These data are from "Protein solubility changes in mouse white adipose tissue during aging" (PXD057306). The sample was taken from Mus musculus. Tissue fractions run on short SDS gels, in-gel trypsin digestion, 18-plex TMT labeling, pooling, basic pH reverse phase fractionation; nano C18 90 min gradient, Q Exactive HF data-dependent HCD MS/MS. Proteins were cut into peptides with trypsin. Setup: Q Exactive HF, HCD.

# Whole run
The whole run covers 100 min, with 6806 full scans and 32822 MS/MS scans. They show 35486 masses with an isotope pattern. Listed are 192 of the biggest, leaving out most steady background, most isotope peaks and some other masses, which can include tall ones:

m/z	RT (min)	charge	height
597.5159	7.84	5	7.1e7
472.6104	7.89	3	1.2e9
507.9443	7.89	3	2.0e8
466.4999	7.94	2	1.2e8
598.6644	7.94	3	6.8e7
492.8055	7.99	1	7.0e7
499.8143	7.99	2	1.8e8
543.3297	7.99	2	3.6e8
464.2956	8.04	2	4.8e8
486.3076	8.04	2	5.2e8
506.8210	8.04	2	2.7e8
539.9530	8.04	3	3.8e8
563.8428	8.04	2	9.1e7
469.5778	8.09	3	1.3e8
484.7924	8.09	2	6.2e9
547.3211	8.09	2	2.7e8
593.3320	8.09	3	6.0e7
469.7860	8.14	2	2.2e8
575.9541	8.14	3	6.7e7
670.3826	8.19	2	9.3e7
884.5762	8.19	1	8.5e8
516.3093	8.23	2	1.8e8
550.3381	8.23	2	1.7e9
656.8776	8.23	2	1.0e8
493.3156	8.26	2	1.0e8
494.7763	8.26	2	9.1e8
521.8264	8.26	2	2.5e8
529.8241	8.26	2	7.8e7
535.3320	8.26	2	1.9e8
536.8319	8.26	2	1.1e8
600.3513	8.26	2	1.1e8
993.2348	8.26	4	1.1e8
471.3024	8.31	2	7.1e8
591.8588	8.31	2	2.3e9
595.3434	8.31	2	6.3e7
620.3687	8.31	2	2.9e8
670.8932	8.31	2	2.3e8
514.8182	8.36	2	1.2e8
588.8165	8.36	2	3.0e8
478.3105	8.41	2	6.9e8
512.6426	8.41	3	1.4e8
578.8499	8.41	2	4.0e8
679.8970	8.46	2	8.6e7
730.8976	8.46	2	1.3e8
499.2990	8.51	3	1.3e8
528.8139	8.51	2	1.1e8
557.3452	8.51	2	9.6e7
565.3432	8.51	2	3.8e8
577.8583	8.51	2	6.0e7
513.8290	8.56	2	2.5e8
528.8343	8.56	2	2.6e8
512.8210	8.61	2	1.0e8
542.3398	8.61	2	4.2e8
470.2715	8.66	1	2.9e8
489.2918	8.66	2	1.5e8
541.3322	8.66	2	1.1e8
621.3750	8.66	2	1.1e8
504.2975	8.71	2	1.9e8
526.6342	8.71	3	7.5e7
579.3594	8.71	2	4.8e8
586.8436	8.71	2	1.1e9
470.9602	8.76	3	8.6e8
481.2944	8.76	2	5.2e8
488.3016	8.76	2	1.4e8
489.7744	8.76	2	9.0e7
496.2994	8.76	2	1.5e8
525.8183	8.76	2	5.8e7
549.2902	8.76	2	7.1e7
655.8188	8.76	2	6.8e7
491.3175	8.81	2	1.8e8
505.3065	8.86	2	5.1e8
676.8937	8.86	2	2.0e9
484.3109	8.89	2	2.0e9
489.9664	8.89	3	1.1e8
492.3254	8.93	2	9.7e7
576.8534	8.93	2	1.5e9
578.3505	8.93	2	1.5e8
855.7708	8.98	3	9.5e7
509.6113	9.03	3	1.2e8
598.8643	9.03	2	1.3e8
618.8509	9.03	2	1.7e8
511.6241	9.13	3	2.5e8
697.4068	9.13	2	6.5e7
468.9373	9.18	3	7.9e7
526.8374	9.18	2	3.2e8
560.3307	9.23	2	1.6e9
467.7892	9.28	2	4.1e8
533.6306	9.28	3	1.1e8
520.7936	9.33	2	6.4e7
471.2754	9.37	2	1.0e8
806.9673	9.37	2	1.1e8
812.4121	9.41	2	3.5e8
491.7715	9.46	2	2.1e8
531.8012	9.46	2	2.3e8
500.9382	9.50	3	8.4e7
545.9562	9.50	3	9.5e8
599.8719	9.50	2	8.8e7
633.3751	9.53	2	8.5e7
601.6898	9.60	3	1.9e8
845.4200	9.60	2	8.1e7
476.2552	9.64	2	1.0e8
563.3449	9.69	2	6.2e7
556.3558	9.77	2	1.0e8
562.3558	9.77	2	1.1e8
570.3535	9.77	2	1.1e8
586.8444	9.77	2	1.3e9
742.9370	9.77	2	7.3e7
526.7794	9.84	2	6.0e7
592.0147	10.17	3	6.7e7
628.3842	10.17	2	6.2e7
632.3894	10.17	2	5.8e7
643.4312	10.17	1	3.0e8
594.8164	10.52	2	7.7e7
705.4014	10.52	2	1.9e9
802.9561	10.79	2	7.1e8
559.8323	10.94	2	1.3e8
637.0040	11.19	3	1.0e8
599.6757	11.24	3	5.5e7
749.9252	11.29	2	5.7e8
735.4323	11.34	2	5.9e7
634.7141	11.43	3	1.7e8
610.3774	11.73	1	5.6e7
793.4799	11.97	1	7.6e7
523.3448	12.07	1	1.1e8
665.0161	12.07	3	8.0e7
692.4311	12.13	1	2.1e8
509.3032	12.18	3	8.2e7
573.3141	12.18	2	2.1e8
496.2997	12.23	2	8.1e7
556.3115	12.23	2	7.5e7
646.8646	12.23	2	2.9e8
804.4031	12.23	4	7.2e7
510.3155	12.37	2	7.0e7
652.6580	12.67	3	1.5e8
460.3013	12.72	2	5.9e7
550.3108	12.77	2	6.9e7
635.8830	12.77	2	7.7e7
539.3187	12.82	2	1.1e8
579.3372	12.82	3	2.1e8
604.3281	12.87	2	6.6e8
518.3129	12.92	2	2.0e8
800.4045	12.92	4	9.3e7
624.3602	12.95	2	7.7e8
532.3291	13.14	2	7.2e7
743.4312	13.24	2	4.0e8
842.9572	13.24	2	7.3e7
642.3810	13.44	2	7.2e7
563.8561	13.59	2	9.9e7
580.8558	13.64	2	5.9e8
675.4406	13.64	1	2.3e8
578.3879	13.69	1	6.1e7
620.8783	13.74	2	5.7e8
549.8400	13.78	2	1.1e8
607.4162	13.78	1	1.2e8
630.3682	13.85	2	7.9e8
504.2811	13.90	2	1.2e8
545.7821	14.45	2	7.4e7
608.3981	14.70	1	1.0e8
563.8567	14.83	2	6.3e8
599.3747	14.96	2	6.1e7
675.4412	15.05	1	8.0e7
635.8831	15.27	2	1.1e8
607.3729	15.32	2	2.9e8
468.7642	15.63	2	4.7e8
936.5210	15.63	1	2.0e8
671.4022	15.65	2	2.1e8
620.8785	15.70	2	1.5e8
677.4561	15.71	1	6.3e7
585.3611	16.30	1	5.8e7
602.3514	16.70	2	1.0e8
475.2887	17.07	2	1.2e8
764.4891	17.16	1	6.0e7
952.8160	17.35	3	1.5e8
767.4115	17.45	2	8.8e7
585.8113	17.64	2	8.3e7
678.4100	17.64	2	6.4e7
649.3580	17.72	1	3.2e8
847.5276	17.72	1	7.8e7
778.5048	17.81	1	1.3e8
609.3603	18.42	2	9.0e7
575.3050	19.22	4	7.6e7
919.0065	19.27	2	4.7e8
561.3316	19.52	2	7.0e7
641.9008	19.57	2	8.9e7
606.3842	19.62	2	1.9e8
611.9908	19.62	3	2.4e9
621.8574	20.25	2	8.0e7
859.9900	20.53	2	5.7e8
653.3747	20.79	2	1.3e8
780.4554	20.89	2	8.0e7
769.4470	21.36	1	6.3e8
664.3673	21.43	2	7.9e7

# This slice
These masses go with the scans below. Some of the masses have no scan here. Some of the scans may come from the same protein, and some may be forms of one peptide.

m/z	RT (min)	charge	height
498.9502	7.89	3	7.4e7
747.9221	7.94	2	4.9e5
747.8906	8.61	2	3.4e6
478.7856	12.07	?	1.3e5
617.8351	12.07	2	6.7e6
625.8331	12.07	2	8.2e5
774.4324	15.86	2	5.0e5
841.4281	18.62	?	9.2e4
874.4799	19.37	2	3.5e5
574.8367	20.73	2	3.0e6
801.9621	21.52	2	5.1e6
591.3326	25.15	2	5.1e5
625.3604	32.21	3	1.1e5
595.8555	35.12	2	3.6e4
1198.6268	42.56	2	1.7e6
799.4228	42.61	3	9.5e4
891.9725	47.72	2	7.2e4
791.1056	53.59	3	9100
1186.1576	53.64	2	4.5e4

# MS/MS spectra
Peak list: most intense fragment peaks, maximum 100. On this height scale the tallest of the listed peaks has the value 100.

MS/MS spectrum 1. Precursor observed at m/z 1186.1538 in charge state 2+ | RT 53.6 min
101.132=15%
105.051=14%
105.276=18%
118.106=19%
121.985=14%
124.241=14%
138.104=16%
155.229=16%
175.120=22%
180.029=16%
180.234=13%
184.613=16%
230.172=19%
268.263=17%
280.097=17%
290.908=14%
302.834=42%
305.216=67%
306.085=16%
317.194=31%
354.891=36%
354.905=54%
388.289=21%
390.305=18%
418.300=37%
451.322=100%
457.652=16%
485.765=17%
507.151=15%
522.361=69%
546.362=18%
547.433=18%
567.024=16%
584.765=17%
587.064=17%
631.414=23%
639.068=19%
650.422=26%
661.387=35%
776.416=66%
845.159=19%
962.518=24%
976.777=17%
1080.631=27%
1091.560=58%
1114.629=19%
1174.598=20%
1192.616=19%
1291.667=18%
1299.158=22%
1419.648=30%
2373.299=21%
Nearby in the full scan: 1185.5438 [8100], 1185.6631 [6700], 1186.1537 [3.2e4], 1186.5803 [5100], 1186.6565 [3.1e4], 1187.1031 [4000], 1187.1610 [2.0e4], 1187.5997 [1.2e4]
Putative IDs:
- (+304.21)-LQDDSVETVTSIEQAK(+304.21) (prob. 0.99)
Protein: Protein farnesyltransferase subunit beta (Fntb, Q8K2I1)
Peaks accounted for: intact tag at 305.22 | a1 at 390.31 | b1 at 418.30 | y1 at 451.32 | y2 at 522.36 | b2 at 546.36 | y3 at 650.42 | b3 at 661.39 | b4 at 776.42 | b6 at 962.52 | y7 at 1080.63 | b7 at 1091.56 | b8-H2O at 1174.60 | b8 at 1192.62 | b9 at 1291.67

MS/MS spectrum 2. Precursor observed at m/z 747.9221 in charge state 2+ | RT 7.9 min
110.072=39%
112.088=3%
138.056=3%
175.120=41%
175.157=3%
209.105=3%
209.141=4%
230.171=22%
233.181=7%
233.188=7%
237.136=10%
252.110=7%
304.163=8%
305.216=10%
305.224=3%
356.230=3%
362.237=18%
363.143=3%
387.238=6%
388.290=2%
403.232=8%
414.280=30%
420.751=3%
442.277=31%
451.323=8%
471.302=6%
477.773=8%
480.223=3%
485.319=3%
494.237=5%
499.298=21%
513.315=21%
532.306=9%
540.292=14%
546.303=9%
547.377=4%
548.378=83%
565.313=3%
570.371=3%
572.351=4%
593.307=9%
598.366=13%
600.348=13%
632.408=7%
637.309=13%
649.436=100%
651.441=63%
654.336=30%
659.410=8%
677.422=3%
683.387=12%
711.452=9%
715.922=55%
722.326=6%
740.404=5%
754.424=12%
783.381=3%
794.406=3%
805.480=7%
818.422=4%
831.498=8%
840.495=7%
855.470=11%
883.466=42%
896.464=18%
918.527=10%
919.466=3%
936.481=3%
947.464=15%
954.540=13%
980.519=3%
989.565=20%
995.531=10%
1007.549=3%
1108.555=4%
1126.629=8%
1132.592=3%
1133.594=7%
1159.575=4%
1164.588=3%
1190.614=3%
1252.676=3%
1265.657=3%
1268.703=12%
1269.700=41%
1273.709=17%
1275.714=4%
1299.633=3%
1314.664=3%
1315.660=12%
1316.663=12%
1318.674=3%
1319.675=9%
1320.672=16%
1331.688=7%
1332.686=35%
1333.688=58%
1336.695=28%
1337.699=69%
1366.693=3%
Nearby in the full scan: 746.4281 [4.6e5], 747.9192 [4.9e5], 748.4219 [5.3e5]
Putative IDs:
- (+304.21)-GHVLENHVER picked at isotope +1 (prob. 0.90)
Peaks accounted for: Imm-H at 110.07 | Imm-R-NH3 at 112.09 | y1 at 175.12 | y2 at 304.16 | intact tag at 305.22 | b1 at 362.24 | y3 at 403.23 | b5++ at 420.75 | a2 at 471.30 | b6++ at 477.77 | internal ENHV at 480.22 | internal LENH at 494.24 | b2 at 499.30 | y4 at 540.29 | b7++ at 546.30 | a3 at 570.37 | b3 at 598.37 | y5-NH3 at 637.31 | y5 at 654.34 | b4 at 711.45 | y6 at 783.38 | b5 at 840.50 | y7 at 896.46 | b6 at 954.54 | y8 at 995.53 | y9 at 1132.59 | y9 iso1 at 1133.59
Probable second peptide in the scan: (+304.21)-HASM(+15.99)AEPK(+304.21), 2+, precursor 747.92. Ions: y1 at 451.32 | b2 at 513.32 | y2 at 548.38 | b3 at 600.35 | y3 at 677.42 | b5 at 818.42 | b6 at 947.46

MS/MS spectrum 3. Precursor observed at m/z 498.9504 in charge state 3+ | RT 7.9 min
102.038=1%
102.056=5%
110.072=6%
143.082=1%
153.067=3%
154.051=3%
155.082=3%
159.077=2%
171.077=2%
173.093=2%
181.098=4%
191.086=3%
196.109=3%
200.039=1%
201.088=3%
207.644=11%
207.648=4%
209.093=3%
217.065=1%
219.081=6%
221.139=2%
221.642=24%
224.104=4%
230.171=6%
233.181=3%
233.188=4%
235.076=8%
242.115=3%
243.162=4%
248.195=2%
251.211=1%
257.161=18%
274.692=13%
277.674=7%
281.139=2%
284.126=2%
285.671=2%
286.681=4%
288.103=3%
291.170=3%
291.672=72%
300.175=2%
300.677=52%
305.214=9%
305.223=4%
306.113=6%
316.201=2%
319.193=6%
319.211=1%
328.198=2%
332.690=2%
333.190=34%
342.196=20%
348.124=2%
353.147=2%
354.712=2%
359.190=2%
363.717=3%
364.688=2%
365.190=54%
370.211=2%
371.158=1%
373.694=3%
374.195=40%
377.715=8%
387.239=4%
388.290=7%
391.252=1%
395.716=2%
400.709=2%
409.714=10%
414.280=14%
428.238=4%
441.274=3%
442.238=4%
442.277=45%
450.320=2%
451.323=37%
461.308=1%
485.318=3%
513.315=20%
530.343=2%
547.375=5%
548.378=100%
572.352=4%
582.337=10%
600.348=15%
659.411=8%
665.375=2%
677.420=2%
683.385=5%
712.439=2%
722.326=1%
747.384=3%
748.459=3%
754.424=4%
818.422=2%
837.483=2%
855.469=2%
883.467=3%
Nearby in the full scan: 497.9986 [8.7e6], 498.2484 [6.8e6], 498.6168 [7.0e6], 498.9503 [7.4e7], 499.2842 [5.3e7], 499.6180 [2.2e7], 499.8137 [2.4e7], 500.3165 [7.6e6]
Putative IDs:
- (+304.21)-HASM(+15.99)AEPK(+304.21) (prob. 0.99)
Protein: Beta-2-microglobulin (B2m, P01887)
Peaks accounted for: Imm-E at 102.06 | Imm-H at 110.07 | internal AS at 159.08 | internal AE-CO at 173.09 | internal M(+15.99)A-CO at 191.09 | internal AE at 201.09 | internal SM(+15.99)-H2O at 217.07 | internal M(+15.99)A at 219.08 | b1++ at 221.64 | internal SM(+15.99) at 235.08 | b2++ at 257.16 | y2++ at 274.69 | internal ASM(+15.99)-H2O at 288.10 | b3-H2O++ at 291.67 | b3++ at 300.68 | intact tag at 305.21 | internal ASM(+15.99) at 306.11 | internal M(+15.99)AE at 348.12 | b4-H2O++ at 365.19 | b4++ at 374.20 | b5-H2O++ at 400.71 | b5++ at 409.71 | a1 at 414.28 | b1 at 442.28 | y1 at 451.32 | a2 at 485.32 | b2 at 513.32 | y2 at 548.38 | a3 at 572.35 | b3-H2O at 582.34 | b3 at 600.35 | y3-H2O at 659.41 | y3 at 677.42 | b4-CH4SO at 683.39 | b4 at 747.38 | y4 at 748.46 | b5-CH4SO at 754.42 | b5 at 818.42 | b6-CH4SO at 883.47

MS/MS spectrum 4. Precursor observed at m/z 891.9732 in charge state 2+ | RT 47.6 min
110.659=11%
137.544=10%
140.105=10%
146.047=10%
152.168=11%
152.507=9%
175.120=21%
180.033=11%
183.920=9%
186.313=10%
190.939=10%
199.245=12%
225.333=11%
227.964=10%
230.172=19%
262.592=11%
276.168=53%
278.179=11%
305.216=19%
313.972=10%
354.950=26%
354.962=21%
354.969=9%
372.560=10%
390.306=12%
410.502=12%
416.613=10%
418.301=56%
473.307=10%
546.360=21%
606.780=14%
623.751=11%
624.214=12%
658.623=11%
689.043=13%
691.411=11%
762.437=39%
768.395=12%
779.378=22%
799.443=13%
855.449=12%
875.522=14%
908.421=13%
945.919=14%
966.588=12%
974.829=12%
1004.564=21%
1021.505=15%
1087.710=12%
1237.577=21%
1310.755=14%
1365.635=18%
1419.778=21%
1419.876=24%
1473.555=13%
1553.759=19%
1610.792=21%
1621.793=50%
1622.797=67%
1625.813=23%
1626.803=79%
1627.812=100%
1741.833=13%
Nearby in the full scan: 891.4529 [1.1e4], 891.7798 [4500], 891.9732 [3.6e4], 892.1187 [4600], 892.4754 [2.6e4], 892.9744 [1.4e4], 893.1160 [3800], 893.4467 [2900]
Putative IDs:
- (+304.21)-LQSEIEMAATETR (prob. 0.99)
Protein: Periplakin (Ppl, Q9R269)
Peaks accounted for: y1 at 175.12 | y2 at 276.17 | intact tag at 305.22 | a1 at 390.31 | b1 at 418.30 | b2 at 546.36 | b4 at 762.44 | y7 at 779.38 | b5 at 875.52 | y8 at 908.42 | b6 at 1004.56 | y9 at 1021.51 | y11 at 1237.58 | y12 at 1365.64

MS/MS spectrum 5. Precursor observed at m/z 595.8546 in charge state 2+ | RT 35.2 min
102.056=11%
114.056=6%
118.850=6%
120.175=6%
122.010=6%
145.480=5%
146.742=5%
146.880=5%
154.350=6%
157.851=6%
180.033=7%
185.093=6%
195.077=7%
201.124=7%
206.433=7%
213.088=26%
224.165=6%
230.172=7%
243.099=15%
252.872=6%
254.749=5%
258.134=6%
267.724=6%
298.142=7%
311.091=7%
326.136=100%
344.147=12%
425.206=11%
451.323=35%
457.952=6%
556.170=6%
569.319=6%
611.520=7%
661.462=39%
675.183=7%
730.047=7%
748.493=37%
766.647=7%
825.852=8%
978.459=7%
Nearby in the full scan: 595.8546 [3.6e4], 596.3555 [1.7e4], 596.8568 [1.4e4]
Putative IDs:
- (+42.01)-AETVSPLK(+304.21) (prob. 0.99)
Protein: Mitofusin-1 (Mfn1, Q811U4)
Peaks accounted for: Imm-E at 102.06 | b1 at 114.06 | internal SP at 185.09 | internal TV at 201.12 | b2 at 243.10 | b3-H2O at 326.14 | b3 at 344.15 | b4-H2O at 425.21 | y1 at 451.32 | y3 at 661.46 | y4 at 748.49

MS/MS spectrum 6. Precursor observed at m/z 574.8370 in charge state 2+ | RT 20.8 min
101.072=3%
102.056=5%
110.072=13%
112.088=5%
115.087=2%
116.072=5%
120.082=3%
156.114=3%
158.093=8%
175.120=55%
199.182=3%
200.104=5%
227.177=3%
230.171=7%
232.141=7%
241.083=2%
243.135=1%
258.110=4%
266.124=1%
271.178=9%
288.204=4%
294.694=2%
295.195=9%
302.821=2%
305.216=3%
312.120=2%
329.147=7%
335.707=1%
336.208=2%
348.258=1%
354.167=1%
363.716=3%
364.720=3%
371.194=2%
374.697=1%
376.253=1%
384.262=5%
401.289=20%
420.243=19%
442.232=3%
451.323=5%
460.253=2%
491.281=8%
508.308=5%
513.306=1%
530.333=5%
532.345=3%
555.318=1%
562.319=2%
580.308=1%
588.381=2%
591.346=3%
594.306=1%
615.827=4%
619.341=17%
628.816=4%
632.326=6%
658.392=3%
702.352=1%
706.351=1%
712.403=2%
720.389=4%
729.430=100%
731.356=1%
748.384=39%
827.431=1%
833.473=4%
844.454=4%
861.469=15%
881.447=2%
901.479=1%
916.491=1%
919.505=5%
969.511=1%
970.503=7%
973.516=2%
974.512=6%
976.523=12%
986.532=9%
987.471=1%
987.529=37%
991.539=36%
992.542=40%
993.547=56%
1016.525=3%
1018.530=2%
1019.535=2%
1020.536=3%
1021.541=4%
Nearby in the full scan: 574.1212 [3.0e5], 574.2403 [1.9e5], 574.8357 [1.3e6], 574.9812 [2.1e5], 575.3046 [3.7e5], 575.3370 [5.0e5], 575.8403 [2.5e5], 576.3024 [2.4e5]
Putative IDs:
- (+304.21)-DAQELLR (prob. 0.95)
Protein: Periplakin (Ppl, Q9R269) (or a close relative)
Peaks accounted for: Imm-Q at 101.07 | Imm-E at 102.06 | Imm-R-NH3 at 112.09 | y1-NH3 at 158.09 | y1 at 175.12 | internal LL-CO at 199.18 | internal AQ at 200.10 | internal LL at 227.18 | internal EL at 243.14 | internal QE at 258.11 | y2-NH3 at 271.18 | y2 at 288.20 | intact tag at 305.22 | internal AQE at 329.15 | internal QEL at 371.19 | y3-NH3 at 384.26 | y3 at 401.29 | b1 at 420.24 | internal AQEL at 442.23 | b2 at 491.28 | y4-NH3 at 513.31 | y4 at 530.33 | a3 at 591.35 | b3 at 619.34 | y5 at 658.39 | y6-NH3 at 712.40 | a4 at 720.39 | y6 at 729.43 | b4-NH3 at 731.36 | b4 at 748.38 | a5 at 833.47 | b5 at 861.47

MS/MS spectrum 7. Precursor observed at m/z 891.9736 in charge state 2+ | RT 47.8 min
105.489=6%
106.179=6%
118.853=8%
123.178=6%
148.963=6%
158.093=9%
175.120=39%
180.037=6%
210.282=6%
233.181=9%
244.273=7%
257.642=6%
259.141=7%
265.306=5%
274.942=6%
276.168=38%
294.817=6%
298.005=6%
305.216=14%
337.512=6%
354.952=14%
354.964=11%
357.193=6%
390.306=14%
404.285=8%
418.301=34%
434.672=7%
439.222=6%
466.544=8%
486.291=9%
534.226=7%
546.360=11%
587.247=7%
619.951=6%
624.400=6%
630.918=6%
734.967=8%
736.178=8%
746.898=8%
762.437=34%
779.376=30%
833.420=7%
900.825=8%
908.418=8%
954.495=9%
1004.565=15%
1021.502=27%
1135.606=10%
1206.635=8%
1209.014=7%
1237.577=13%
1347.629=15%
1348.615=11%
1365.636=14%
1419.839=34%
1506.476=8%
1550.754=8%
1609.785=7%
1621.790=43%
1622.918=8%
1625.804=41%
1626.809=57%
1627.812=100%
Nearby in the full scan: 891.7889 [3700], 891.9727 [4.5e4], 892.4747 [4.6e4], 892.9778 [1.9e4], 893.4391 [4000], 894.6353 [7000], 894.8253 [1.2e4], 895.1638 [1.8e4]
The same precursor as scan 4 and at about the same time. The peaks in common include scan 4's b6, y1, y2, y7, y8, y9, y11 and y12.
Putative IDs:
- (+304.21)-LQSEIEMAATETR (prob. 0.99)
Protein: Periplakin (Ppl, Q9R269)
Peaks accounted for: y1-NH3 at 158.09 | y1 at 175.12 | y2-NH3 at 259.14 | y2 at 276.17 | intact tag at 305.22 | a1 at 390.31 | b1 at 418.30 | b2 at 546.36 | b4 at 762.44 | y7 at 779.38 | y8 at 908.42 | b6 at 1004.57 | y9 at 1021.50 | b7 at 1135.61 | b8 at 1206.64 | y11 at 1237.58 | y12-H2O at 1347.63 | y12-NH3 at 1348.62 | y12 at 1365.64

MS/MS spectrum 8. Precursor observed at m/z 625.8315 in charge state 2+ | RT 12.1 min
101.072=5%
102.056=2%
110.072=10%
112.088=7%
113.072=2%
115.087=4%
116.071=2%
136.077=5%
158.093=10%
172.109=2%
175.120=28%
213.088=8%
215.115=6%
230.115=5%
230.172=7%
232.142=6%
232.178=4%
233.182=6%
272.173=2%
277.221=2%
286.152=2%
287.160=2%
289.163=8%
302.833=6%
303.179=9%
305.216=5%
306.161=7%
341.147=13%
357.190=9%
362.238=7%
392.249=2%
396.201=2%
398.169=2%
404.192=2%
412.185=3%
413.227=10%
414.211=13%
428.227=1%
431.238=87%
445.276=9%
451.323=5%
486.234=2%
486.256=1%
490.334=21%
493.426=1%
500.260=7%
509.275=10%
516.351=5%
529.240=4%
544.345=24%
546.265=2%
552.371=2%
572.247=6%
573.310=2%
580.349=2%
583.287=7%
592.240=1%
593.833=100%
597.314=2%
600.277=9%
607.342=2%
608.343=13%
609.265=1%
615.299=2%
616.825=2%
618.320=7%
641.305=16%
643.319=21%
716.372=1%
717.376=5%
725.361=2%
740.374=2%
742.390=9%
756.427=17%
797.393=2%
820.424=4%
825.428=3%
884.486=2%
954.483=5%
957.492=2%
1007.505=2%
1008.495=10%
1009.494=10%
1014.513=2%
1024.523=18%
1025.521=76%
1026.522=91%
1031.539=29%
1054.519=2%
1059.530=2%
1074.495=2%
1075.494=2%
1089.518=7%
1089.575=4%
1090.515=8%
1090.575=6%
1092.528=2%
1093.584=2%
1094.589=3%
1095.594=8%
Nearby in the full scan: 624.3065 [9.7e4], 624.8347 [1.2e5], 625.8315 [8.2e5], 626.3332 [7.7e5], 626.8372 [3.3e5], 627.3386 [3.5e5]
Putative IDs:
- (+304.21)-GM(+15.99)VPDQAGR (prob. 0.99)
Protein: Galectin (Lgals7, Q9CRB1)
Peaks accounted for: Imm-Q at 101.07 | Imm-R-NH3 at 112.09 | y1-NH3 at 158.09 | y1 at 175.12 | y2-NH3 at 215.12 | y2 at 232.14 | y3-NH3 at 286.15 | y3 at 303.18 | intact tag at 305.22 | internal PDQ at 341.15 | b1 at 362.24 | internal PDQA at 412.19 | y4-H2O at 413.23 | y4-NH3 at 414.21 | y4 at 431.24 | b2-CH4SO at 445.28 | b2 at 509.28 | y5-NH3 at 529.24 | b3-CH4SO at 544.35 | y5 at 546.27 | a3 at 580.35 | precursor-CH4SO++ at 593.83 | b3 at 608.34 | precursor-H2O++ at 616.83 | y6 at 643.32 | y7-NH3 at 725.36 | y7 at 742.39 | b5-CH4SO at 756.43 | b5 at 820.42 | y8-CH4SO at 825.43 | b6-CH4SO at 884.49

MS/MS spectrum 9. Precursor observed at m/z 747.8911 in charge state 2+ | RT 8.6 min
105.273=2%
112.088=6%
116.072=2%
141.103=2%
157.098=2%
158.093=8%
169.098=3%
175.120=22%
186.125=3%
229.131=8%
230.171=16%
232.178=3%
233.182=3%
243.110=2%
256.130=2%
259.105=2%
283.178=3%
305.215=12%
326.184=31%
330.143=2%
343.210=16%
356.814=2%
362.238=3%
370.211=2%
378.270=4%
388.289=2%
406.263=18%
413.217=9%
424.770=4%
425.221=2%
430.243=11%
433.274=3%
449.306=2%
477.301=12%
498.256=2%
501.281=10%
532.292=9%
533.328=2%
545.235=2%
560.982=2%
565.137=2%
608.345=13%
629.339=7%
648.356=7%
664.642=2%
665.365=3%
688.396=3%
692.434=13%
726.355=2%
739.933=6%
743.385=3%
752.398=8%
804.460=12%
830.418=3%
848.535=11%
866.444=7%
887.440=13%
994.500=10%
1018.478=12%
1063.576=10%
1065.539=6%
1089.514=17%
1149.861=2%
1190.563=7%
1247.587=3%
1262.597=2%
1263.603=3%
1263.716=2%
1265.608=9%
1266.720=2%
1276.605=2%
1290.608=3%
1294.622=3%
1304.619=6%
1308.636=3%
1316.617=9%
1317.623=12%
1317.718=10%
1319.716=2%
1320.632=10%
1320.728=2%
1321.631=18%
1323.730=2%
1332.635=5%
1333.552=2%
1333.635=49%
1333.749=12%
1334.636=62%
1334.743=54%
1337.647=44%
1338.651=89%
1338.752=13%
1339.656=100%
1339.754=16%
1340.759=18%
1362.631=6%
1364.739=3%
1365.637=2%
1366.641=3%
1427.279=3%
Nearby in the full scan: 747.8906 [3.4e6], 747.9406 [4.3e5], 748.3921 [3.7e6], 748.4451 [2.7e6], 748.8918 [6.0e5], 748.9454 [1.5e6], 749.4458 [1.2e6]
Putative IDs:
- (+304.21)-TAMGSNQASPAR (prob. 0.99)
Protein: Protein Niban 1 (Niban1, Q3UW53)
Peaks accounted for: Imm-R-NH3 at 112.09 | y1-NH3 at 158.09 | y1 at 175.12 | y2-NH3 at 229.13 | internal ASP at 256.13 | internal GSN at 259.11 | intact tag at 305.22 | y3-NH3 at 326.18 | internal SNQ at 330.14 | y3 at 343.21 | a1 at 378.27 | b1 at 406.26 | y4-NH3 at 413.22 | y4 at 430.24 | a2 at 449.31 | b2 at 477.30 | y5 at 501.28 | b3 at 608.35 | y6 at 629.34 | b4 at 665.37 | y7-NH3 at 726.36 | y7 at 743.39 | b5 at 752.40 | y8 at 830.42 | b6 at 866.44 | y9 at 887.44 | b7 at 994.50 | y10 at 1018.48 | b8 at 1065.54 | y11 at 1089.51
Probable second peptide in the scan: (+304.21)-EVDRPGSK(+304.21), 2+, precursor 748.44. Ions: b2 at 533.33 | b3 at 648.36 | y4 at 692.43 | b4 at 804.46 | y5 at 848.54

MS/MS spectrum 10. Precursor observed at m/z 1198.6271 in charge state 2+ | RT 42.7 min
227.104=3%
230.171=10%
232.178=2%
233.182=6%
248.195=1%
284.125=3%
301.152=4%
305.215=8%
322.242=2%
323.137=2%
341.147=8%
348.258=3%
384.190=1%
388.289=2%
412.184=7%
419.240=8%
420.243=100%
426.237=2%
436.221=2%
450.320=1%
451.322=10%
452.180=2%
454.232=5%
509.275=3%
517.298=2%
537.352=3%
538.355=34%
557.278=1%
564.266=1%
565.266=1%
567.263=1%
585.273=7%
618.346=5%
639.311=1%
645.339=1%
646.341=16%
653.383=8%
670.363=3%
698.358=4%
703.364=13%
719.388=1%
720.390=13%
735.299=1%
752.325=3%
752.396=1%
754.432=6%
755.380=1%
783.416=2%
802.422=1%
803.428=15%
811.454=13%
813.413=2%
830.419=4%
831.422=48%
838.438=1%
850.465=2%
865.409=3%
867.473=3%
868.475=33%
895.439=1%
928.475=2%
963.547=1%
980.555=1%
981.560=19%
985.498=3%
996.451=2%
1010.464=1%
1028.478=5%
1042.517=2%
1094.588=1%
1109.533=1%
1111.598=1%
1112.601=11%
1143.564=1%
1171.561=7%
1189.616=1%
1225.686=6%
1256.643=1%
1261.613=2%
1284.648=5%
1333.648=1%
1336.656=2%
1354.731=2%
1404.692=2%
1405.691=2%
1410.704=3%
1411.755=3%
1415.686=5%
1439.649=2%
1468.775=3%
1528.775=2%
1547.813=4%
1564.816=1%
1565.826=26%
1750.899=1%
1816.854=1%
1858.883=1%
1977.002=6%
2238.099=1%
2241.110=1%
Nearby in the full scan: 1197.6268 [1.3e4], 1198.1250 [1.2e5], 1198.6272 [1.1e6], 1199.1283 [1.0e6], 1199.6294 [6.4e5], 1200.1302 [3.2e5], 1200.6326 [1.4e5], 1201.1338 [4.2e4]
Putative IDs:
- (+304.21)-DPEGQPGGELMLGGTDSK(+304.21) (prob. 0.99)
Protein: Cathepsin D (Ctsd, P18242)
Peaks accounted for: internal PE at 227.10 | internal PEG at 284.13 | intact tag at 305.22 | internal PGGE at 341.15 | internal PEGQ at 412.18 | b1 at 420.24 | y1 at 451.32 | internal PGGEL at 454.23 | b2 at 517.30 | y2 at 538.36 | internal PGGELM at 585.27 | a3 at 618.35 | b3 at 646.34 | y3 at 653.38 | b4 at 703.36 | y4 at 754.43 | y13++ at 783.42 | a5 at 803.43 | y5 at 811.45 | b5-H2O at 813.41 | b5 at 831.42 | y14-H2O++ at 838.44 | y6-H2O at 850.47 | y6 at 868.48 | b6 at 928.48 | y7-H2O at 963.55 | y7 at 981.56 | b7 at 985.50 | b8 at 1042.52 | y8-H2O at 1094.59 | y8 at 1112.60 | a9 at 1143.56 | b9 at 1171.56 | precursor-H2O++ at 1189.62 | y9 at 1225.69 | b10 at 1284.65 | y10 at 1354.73 | y11 at 1411.76 | b11 at 1415.69 | y12 at 1468.78 | b12 at 1528.78 | y13-H2O at 1547.81 | y13 at 1565.83 | y15 at 1750.90 | b16 at 1858.88 | y17 at 1977.00

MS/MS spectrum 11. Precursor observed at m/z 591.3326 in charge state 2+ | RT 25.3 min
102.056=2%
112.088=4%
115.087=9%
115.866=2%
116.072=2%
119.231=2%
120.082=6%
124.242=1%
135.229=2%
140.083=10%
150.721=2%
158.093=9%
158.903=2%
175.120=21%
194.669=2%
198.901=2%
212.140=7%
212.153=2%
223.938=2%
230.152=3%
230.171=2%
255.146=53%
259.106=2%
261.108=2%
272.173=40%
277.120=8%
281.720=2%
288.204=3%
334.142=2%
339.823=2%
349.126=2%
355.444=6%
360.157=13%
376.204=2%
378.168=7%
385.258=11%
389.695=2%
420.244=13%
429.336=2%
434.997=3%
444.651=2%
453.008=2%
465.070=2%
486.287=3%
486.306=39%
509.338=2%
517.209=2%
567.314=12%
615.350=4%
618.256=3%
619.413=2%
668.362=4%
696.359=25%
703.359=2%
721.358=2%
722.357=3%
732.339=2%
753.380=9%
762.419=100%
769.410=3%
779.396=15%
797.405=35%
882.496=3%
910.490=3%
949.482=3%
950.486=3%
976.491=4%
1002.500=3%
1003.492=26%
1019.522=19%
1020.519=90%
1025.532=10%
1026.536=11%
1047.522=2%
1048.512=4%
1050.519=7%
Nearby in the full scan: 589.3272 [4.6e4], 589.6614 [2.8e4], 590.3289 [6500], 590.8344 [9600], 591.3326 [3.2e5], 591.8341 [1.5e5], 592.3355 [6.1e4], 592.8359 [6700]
Putative IDs:
- (+304.21)-DFETLPR (prob. 0.99)
Protein: von Willebrand factor (Vwf, Q8CIZ8)
Peaks accounted for: Imm-E at 102.06 | Imm-R-NH3 at 112.09 | Imm-F at 120.08 | y1-NH3 at 158.09 | y1 at 175.12 | y2-NH3 at 255.15 | y2 at 272.17 | internal FE at 277.12 | internal FET-H2O at 360.16 | internal FET at 378.17 | y3 at 385.26 | b1 at 420.24 | y4 at 486.31 | b2 at 567.31 | y5 at 615.35 | a3 at 668.36 | b3 at 696.36 | y6 at 762.42 | a4 at 769.41 | b4-H2O at 779.40 | b4 at 797.41 | a5 at 882.50 | b5 at 910.49

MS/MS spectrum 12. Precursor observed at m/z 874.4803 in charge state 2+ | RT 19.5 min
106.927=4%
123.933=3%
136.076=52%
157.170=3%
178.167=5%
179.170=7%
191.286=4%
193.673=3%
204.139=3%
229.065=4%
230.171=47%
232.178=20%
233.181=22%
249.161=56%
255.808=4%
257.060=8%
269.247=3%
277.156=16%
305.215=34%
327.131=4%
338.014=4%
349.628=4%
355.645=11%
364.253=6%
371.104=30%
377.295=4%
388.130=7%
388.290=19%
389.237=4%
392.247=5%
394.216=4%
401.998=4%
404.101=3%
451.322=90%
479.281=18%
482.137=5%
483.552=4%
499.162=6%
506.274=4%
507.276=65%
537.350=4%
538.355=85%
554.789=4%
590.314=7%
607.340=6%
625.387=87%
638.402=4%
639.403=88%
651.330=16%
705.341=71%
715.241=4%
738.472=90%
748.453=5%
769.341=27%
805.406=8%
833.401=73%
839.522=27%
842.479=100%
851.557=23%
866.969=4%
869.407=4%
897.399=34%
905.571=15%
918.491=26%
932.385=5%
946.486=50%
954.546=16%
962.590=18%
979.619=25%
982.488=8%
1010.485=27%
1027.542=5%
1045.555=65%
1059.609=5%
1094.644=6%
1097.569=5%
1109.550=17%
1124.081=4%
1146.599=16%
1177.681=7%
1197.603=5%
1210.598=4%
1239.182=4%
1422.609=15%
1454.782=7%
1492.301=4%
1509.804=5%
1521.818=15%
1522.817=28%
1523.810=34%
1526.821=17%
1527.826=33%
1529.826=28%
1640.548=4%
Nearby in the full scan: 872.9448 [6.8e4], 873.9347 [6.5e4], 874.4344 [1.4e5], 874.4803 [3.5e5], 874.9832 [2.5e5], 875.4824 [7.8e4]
Putative IDs:
- (+304.21)-SDM(+15.99)DQIVTSK(+304.21) (prob. 0.99)
Protein: Protein Niban 1 (Niban1, Q3UW53)
Peaks accounted for: intact tag at 305.22 | a1 at 364.25 | b1 at 392.25 | y1 at 451.32 | a2 at 479.28 | b2 at 507.28 | y2 at 538.36 | b3-CH4SO at 590.31 | y3 at 639.40 | b4-CH4SO at 705.34 | y4 at 738.47 | b4 at 769.34 | b5-CH4SO at 833.40 | precursor-CH4SO++ at 842.48 | y5 at 851.56 | a5 at 869.41 | b5 at 897.40 | b6-CH4SO at 946.49 | y6-NH3 at 962.59 | y6 at 979.62 | a6 at 982.49 | b6 at 1010.49 | b7-CH4SO at 1045.56 | y7 at 1094.64 | b7 at 1109.55 | b8-CH4SO at 1146.60 | y8-CH4SO at 1177.68 | b8 at 1210.60

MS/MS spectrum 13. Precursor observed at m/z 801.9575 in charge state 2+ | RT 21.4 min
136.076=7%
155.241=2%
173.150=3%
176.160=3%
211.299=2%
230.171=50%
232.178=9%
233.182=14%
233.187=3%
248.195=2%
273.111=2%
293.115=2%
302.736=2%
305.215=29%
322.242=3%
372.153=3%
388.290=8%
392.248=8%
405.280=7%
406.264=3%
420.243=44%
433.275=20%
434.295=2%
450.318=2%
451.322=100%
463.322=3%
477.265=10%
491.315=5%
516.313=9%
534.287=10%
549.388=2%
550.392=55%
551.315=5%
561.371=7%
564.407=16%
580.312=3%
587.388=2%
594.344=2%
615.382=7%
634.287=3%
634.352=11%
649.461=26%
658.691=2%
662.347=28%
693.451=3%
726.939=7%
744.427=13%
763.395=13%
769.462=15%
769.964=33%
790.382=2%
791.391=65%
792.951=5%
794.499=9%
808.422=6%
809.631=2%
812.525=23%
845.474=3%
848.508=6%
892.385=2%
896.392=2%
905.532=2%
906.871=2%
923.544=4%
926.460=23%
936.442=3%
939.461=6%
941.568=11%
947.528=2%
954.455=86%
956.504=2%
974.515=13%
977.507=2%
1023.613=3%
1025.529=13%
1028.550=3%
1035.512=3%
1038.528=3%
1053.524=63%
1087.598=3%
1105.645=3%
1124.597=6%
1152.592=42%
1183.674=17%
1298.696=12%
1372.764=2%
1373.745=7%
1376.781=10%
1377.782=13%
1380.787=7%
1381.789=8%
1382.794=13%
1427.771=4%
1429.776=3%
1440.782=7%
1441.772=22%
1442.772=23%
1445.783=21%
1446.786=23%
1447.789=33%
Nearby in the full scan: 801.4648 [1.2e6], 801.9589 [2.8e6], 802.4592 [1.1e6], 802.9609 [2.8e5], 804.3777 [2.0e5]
Putative IDs:
- (+304.21)-DGGQEYVVK(+304.21) (prob. 0.99)
Protein: Periplakin (Ppl, Q9R269)
Peaks accounted for: Imm-Y at 136.08 | internal EY at 293.12 | intact tag at 305.22 | internal GGQE at 372.15 | a1 at 392.25 | b1 at 420.24 | y1-NH3 at 434.30 | y1 at 451.32 | b2 at 477.27 | b3 at 534.29 | y2 at 550.39 | a4 at 634.35 | y3 at 649.46 | b4 at 662.35 | a5 at 763.40 | b5 at 791.39 | precursor-H2O++ at 792.95 | y4 at 812.53 | a6 at 926.46 | b6-H2O at 936.44 | y5 at 941.57 | b6 at 954.46 | a7 at 1025.53 | b7-H2O at 1035.51 | b7 at 1053.52 | a8 at 1124.60 | b8 at 1152.59 | y8 at 1183.67
Probable second peptide in the scan: (+304.21)-QM(+15.99)VETELK(+304.21), 2+, precursor 801.46. Ions: y2 at 564.41 | b2 at 580.31 | y3 at 693.45 | y4 at 794.50 | b4 at 808.42 | y5 at 923.54

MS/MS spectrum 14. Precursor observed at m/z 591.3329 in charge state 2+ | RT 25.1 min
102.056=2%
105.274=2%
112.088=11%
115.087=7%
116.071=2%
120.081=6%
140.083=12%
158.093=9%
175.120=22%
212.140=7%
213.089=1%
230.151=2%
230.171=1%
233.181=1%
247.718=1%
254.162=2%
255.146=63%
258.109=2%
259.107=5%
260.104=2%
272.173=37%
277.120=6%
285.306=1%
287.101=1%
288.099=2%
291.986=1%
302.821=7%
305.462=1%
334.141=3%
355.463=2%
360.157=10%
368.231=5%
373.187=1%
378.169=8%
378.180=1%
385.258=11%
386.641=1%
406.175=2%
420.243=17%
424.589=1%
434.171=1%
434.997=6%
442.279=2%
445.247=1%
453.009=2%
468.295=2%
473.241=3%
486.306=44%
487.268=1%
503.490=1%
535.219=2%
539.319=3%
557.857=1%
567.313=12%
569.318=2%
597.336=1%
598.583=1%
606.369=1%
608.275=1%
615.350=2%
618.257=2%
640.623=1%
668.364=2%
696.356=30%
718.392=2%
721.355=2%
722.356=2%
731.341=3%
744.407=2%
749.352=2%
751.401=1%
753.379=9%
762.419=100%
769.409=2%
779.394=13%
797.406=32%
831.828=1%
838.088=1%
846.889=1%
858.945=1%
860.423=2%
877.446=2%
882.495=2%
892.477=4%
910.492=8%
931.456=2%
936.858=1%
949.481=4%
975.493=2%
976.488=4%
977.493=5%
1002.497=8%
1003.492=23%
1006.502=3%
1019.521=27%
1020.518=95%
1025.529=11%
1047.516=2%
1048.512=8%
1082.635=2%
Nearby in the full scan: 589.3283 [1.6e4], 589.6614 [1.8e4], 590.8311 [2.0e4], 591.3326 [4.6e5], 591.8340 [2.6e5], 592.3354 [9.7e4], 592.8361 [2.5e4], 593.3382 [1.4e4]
The same precursor as scan 11 and at about the same time. Shared peaks include that scan's b4, b5, y1, y2, y3, y4, y5 and y6.
Putative IDs:
- (+304.21)-DFETLPR (prob. 0.99)
Protein: von Willebrand factor (Vwf, Q8CIZ8)
Peaks accounted for: Imm-E at 102.06 | Imm-R-NH3 at 112.09 | Imm-F at 120.08 | y1-NH3 at 158.09 | y1 at 175.12 | y2-H2O at 254.16 | y2-NH3 at 255.15 | internal FE-H2O at 259.11 | y2 at 272.17 | internal FE at 277.12 | internal FET-H2O at 360.16 | y3-NH3 at 368.23 | internal FET at 378.17 | y3 at 385.26 | b1 at 420.24 | y4-H2O at 468.30 | y4 at 486.31 | a2 at 539.32 | b2 at 567.31 | y5-H2O at 597.34 | y5 at 615.35 | a3 at 668.36 | b3 at 696.36 | y6-H2O at 744.41 | y6 at 762.42 | a4 at 769.41 | b4-H2O at 779.39 | b4 at 797.41 | a5 at 882.50 | b5-H2O at 892.48 | b5 at 910.49

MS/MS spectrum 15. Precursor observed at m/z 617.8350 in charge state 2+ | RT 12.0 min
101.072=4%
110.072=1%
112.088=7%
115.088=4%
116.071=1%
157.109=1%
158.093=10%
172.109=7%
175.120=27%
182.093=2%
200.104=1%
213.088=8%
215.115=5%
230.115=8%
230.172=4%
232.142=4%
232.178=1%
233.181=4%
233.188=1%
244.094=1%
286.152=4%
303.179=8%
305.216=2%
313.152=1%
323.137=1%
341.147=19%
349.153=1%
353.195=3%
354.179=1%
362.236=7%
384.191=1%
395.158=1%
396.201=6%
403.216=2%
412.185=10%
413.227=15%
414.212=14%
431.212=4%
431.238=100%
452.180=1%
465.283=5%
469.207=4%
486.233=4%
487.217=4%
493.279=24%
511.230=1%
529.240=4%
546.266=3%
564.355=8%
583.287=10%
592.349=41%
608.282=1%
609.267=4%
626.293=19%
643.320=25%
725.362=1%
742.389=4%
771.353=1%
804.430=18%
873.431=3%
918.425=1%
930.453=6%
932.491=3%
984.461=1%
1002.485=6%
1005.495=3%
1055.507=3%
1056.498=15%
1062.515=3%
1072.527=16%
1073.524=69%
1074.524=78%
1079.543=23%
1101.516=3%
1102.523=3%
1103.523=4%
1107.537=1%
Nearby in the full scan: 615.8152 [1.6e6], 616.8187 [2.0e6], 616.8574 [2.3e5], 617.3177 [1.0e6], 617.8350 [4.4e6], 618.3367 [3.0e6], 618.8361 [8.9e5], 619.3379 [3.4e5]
Compared with scan 8, this peptide measures about 15.99 Da lighter. Recurring here: scan 8's b1, y1, y2, y3, y4, y5, y6 and y7. Moved by the same mass: that scan's b2 to 493.28, b3 to 592.35, b5 to 804.43.
Putative IDs:
- (+304.21)-GMVPDQAGR (prob. 0.99)
Protein: Galectin (Lgals7, Q9CRB1)
Peaks accounted for: Imm-Q at 101.07 | Imm-R-NH3 at 112.09 | y1-H2O at 157.11 | y1-NH3 at 158.09 | internal QA-CO at 172.11 | y1 at 175.12 | internal QA at 200.10 | internal PD at 213.09 | y2-NH3 at 215.12 | y2 at 232.14 | internal DQ at 244.09 | y3-NH3 at 286.15 | y3 at 303.18 | intact tag at 305.22 | internal PDQ at 341.15 | b1 at 362.24 | internal PDQA at 412.19 | y4-H2O at 413.23 | y4-NH3 at 414.21 | y4 at 431.24 | a2 at 465.28 | internal PDQAG at 469.21 | b2 at 493.28 | y5-NH3 at 529.24 | y5 at 546.27 | a3 at 564.36 | b3 at 592.35 | y6-NH3 at 626.29 | y6 at 643.32 | y7-NH3 at 725.36 | y7 at 742.39 | b5 at 804.43 | y8 at 873.43 | b6 at 932.49

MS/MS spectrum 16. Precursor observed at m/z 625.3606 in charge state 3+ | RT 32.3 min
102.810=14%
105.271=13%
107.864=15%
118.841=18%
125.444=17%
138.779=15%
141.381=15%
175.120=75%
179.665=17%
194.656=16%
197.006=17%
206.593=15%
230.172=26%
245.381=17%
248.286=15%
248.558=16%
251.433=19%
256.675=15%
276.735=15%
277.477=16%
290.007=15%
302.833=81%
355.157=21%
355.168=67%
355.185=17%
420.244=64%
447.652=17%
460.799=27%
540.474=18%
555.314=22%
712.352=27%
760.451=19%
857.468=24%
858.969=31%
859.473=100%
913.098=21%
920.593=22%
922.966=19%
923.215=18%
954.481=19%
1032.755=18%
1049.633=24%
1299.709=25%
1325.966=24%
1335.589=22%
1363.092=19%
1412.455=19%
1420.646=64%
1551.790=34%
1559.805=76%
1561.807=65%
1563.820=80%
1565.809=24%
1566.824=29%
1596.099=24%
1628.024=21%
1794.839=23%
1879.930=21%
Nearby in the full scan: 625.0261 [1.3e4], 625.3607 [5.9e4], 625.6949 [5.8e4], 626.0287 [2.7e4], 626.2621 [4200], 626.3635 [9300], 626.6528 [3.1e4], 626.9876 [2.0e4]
Putative IDs:
- (+304.21)-DYELEAEK(+304.21)LR (prob. 0.98)
Protein: Periplakin (Ppl, Q9R269)
Peaks accounted for: y1 at 175.12 | b1 at 420.24 | y5++ at 460.80 | a2 at 555.31 | b3 at 712.35 | y5 at 920.59 | b5 at 954.48 | y6 at 1049.63

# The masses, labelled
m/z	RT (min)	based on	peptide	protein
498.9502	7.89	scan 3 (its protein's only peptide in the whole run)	(+304.21)-HASM(+15.99)AEPK(+304.21)	B2m (rests on one peptide)
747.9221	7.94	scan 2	(+304.21)-GHVLENHVER picked at isotope +1	-
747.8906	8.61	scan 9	(+304.21)-TAMGSNQASPAR	Niban1
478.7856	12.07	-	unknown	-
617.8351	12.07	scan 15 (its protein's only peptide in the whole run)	(+304.21)-GMVPDQAGR	Lgals7 (rests on one peptide)
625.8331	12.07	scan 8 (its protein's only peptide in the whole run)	(+304.21)-GM(+15.99)VPDQAGR	Lgals7 (rests on one peptide)
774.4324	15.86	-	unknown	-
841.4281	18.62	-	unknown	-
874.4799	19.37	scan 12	(+304.21)-SDM(+15.99)DQIVTSK(+304.21)	Niban1
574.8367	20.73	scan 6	(+304.21)-DAQELLR	Ppl (or a close relative)
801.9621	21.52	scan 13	(+304.21)-DGGQEYVVK(+304.21)	Ppl
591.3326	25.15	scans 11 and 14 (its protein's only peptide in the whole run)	(+304.21)-DFETLPR	Vwf (rests on one peptide)
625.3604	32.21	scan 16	(+304.21)-DYELEAEK(+304.21)LR	Ppl
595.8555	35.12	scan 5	(+42.01)-AETVSPLK(+304.21)	Mfn1
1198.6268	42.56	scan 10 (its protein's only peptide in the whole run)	(+304.21)-DPEGQPGGELMLGGTDSK(+304.21)	Ctsd (rests on one peptide)
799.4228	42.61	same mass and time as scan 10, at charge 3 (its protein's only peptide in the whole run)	(+304.21)-DPEGQPGGELMLGGTDSK(+304.21)	Ctsd (rests on one peptide)
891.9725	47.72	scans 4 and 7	(+304.21)-LQSEIEMAATETR	Ppl
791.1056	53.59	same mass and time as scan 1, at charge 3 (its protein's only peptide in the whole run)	(+304.21)-LQDDSVETVTSIEQAK(+304.21)	Fntb (rests on one peptide)
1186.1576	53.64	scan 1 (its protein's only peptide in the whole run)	(+304.21)-LQDDSVETVTSIEQAK(+304.21)	Fntb (rests on one peptide)

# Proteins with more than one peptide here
- Scans 4, 6, 7, 13 and 16: 4 peptides of Periplakin (Ppl, Q9R269). These scans cover residues 329-335, 798-807, 985-993 and 1581-1593 of its 1755 residues. 1 of the peptides could also come from a close relative.
- Scans 9 and 12: 2 peptides of Protein Niban 1 (Niban1, Q3UW53). These scans cover residues 310-319 and 587-598 of its 926 residues.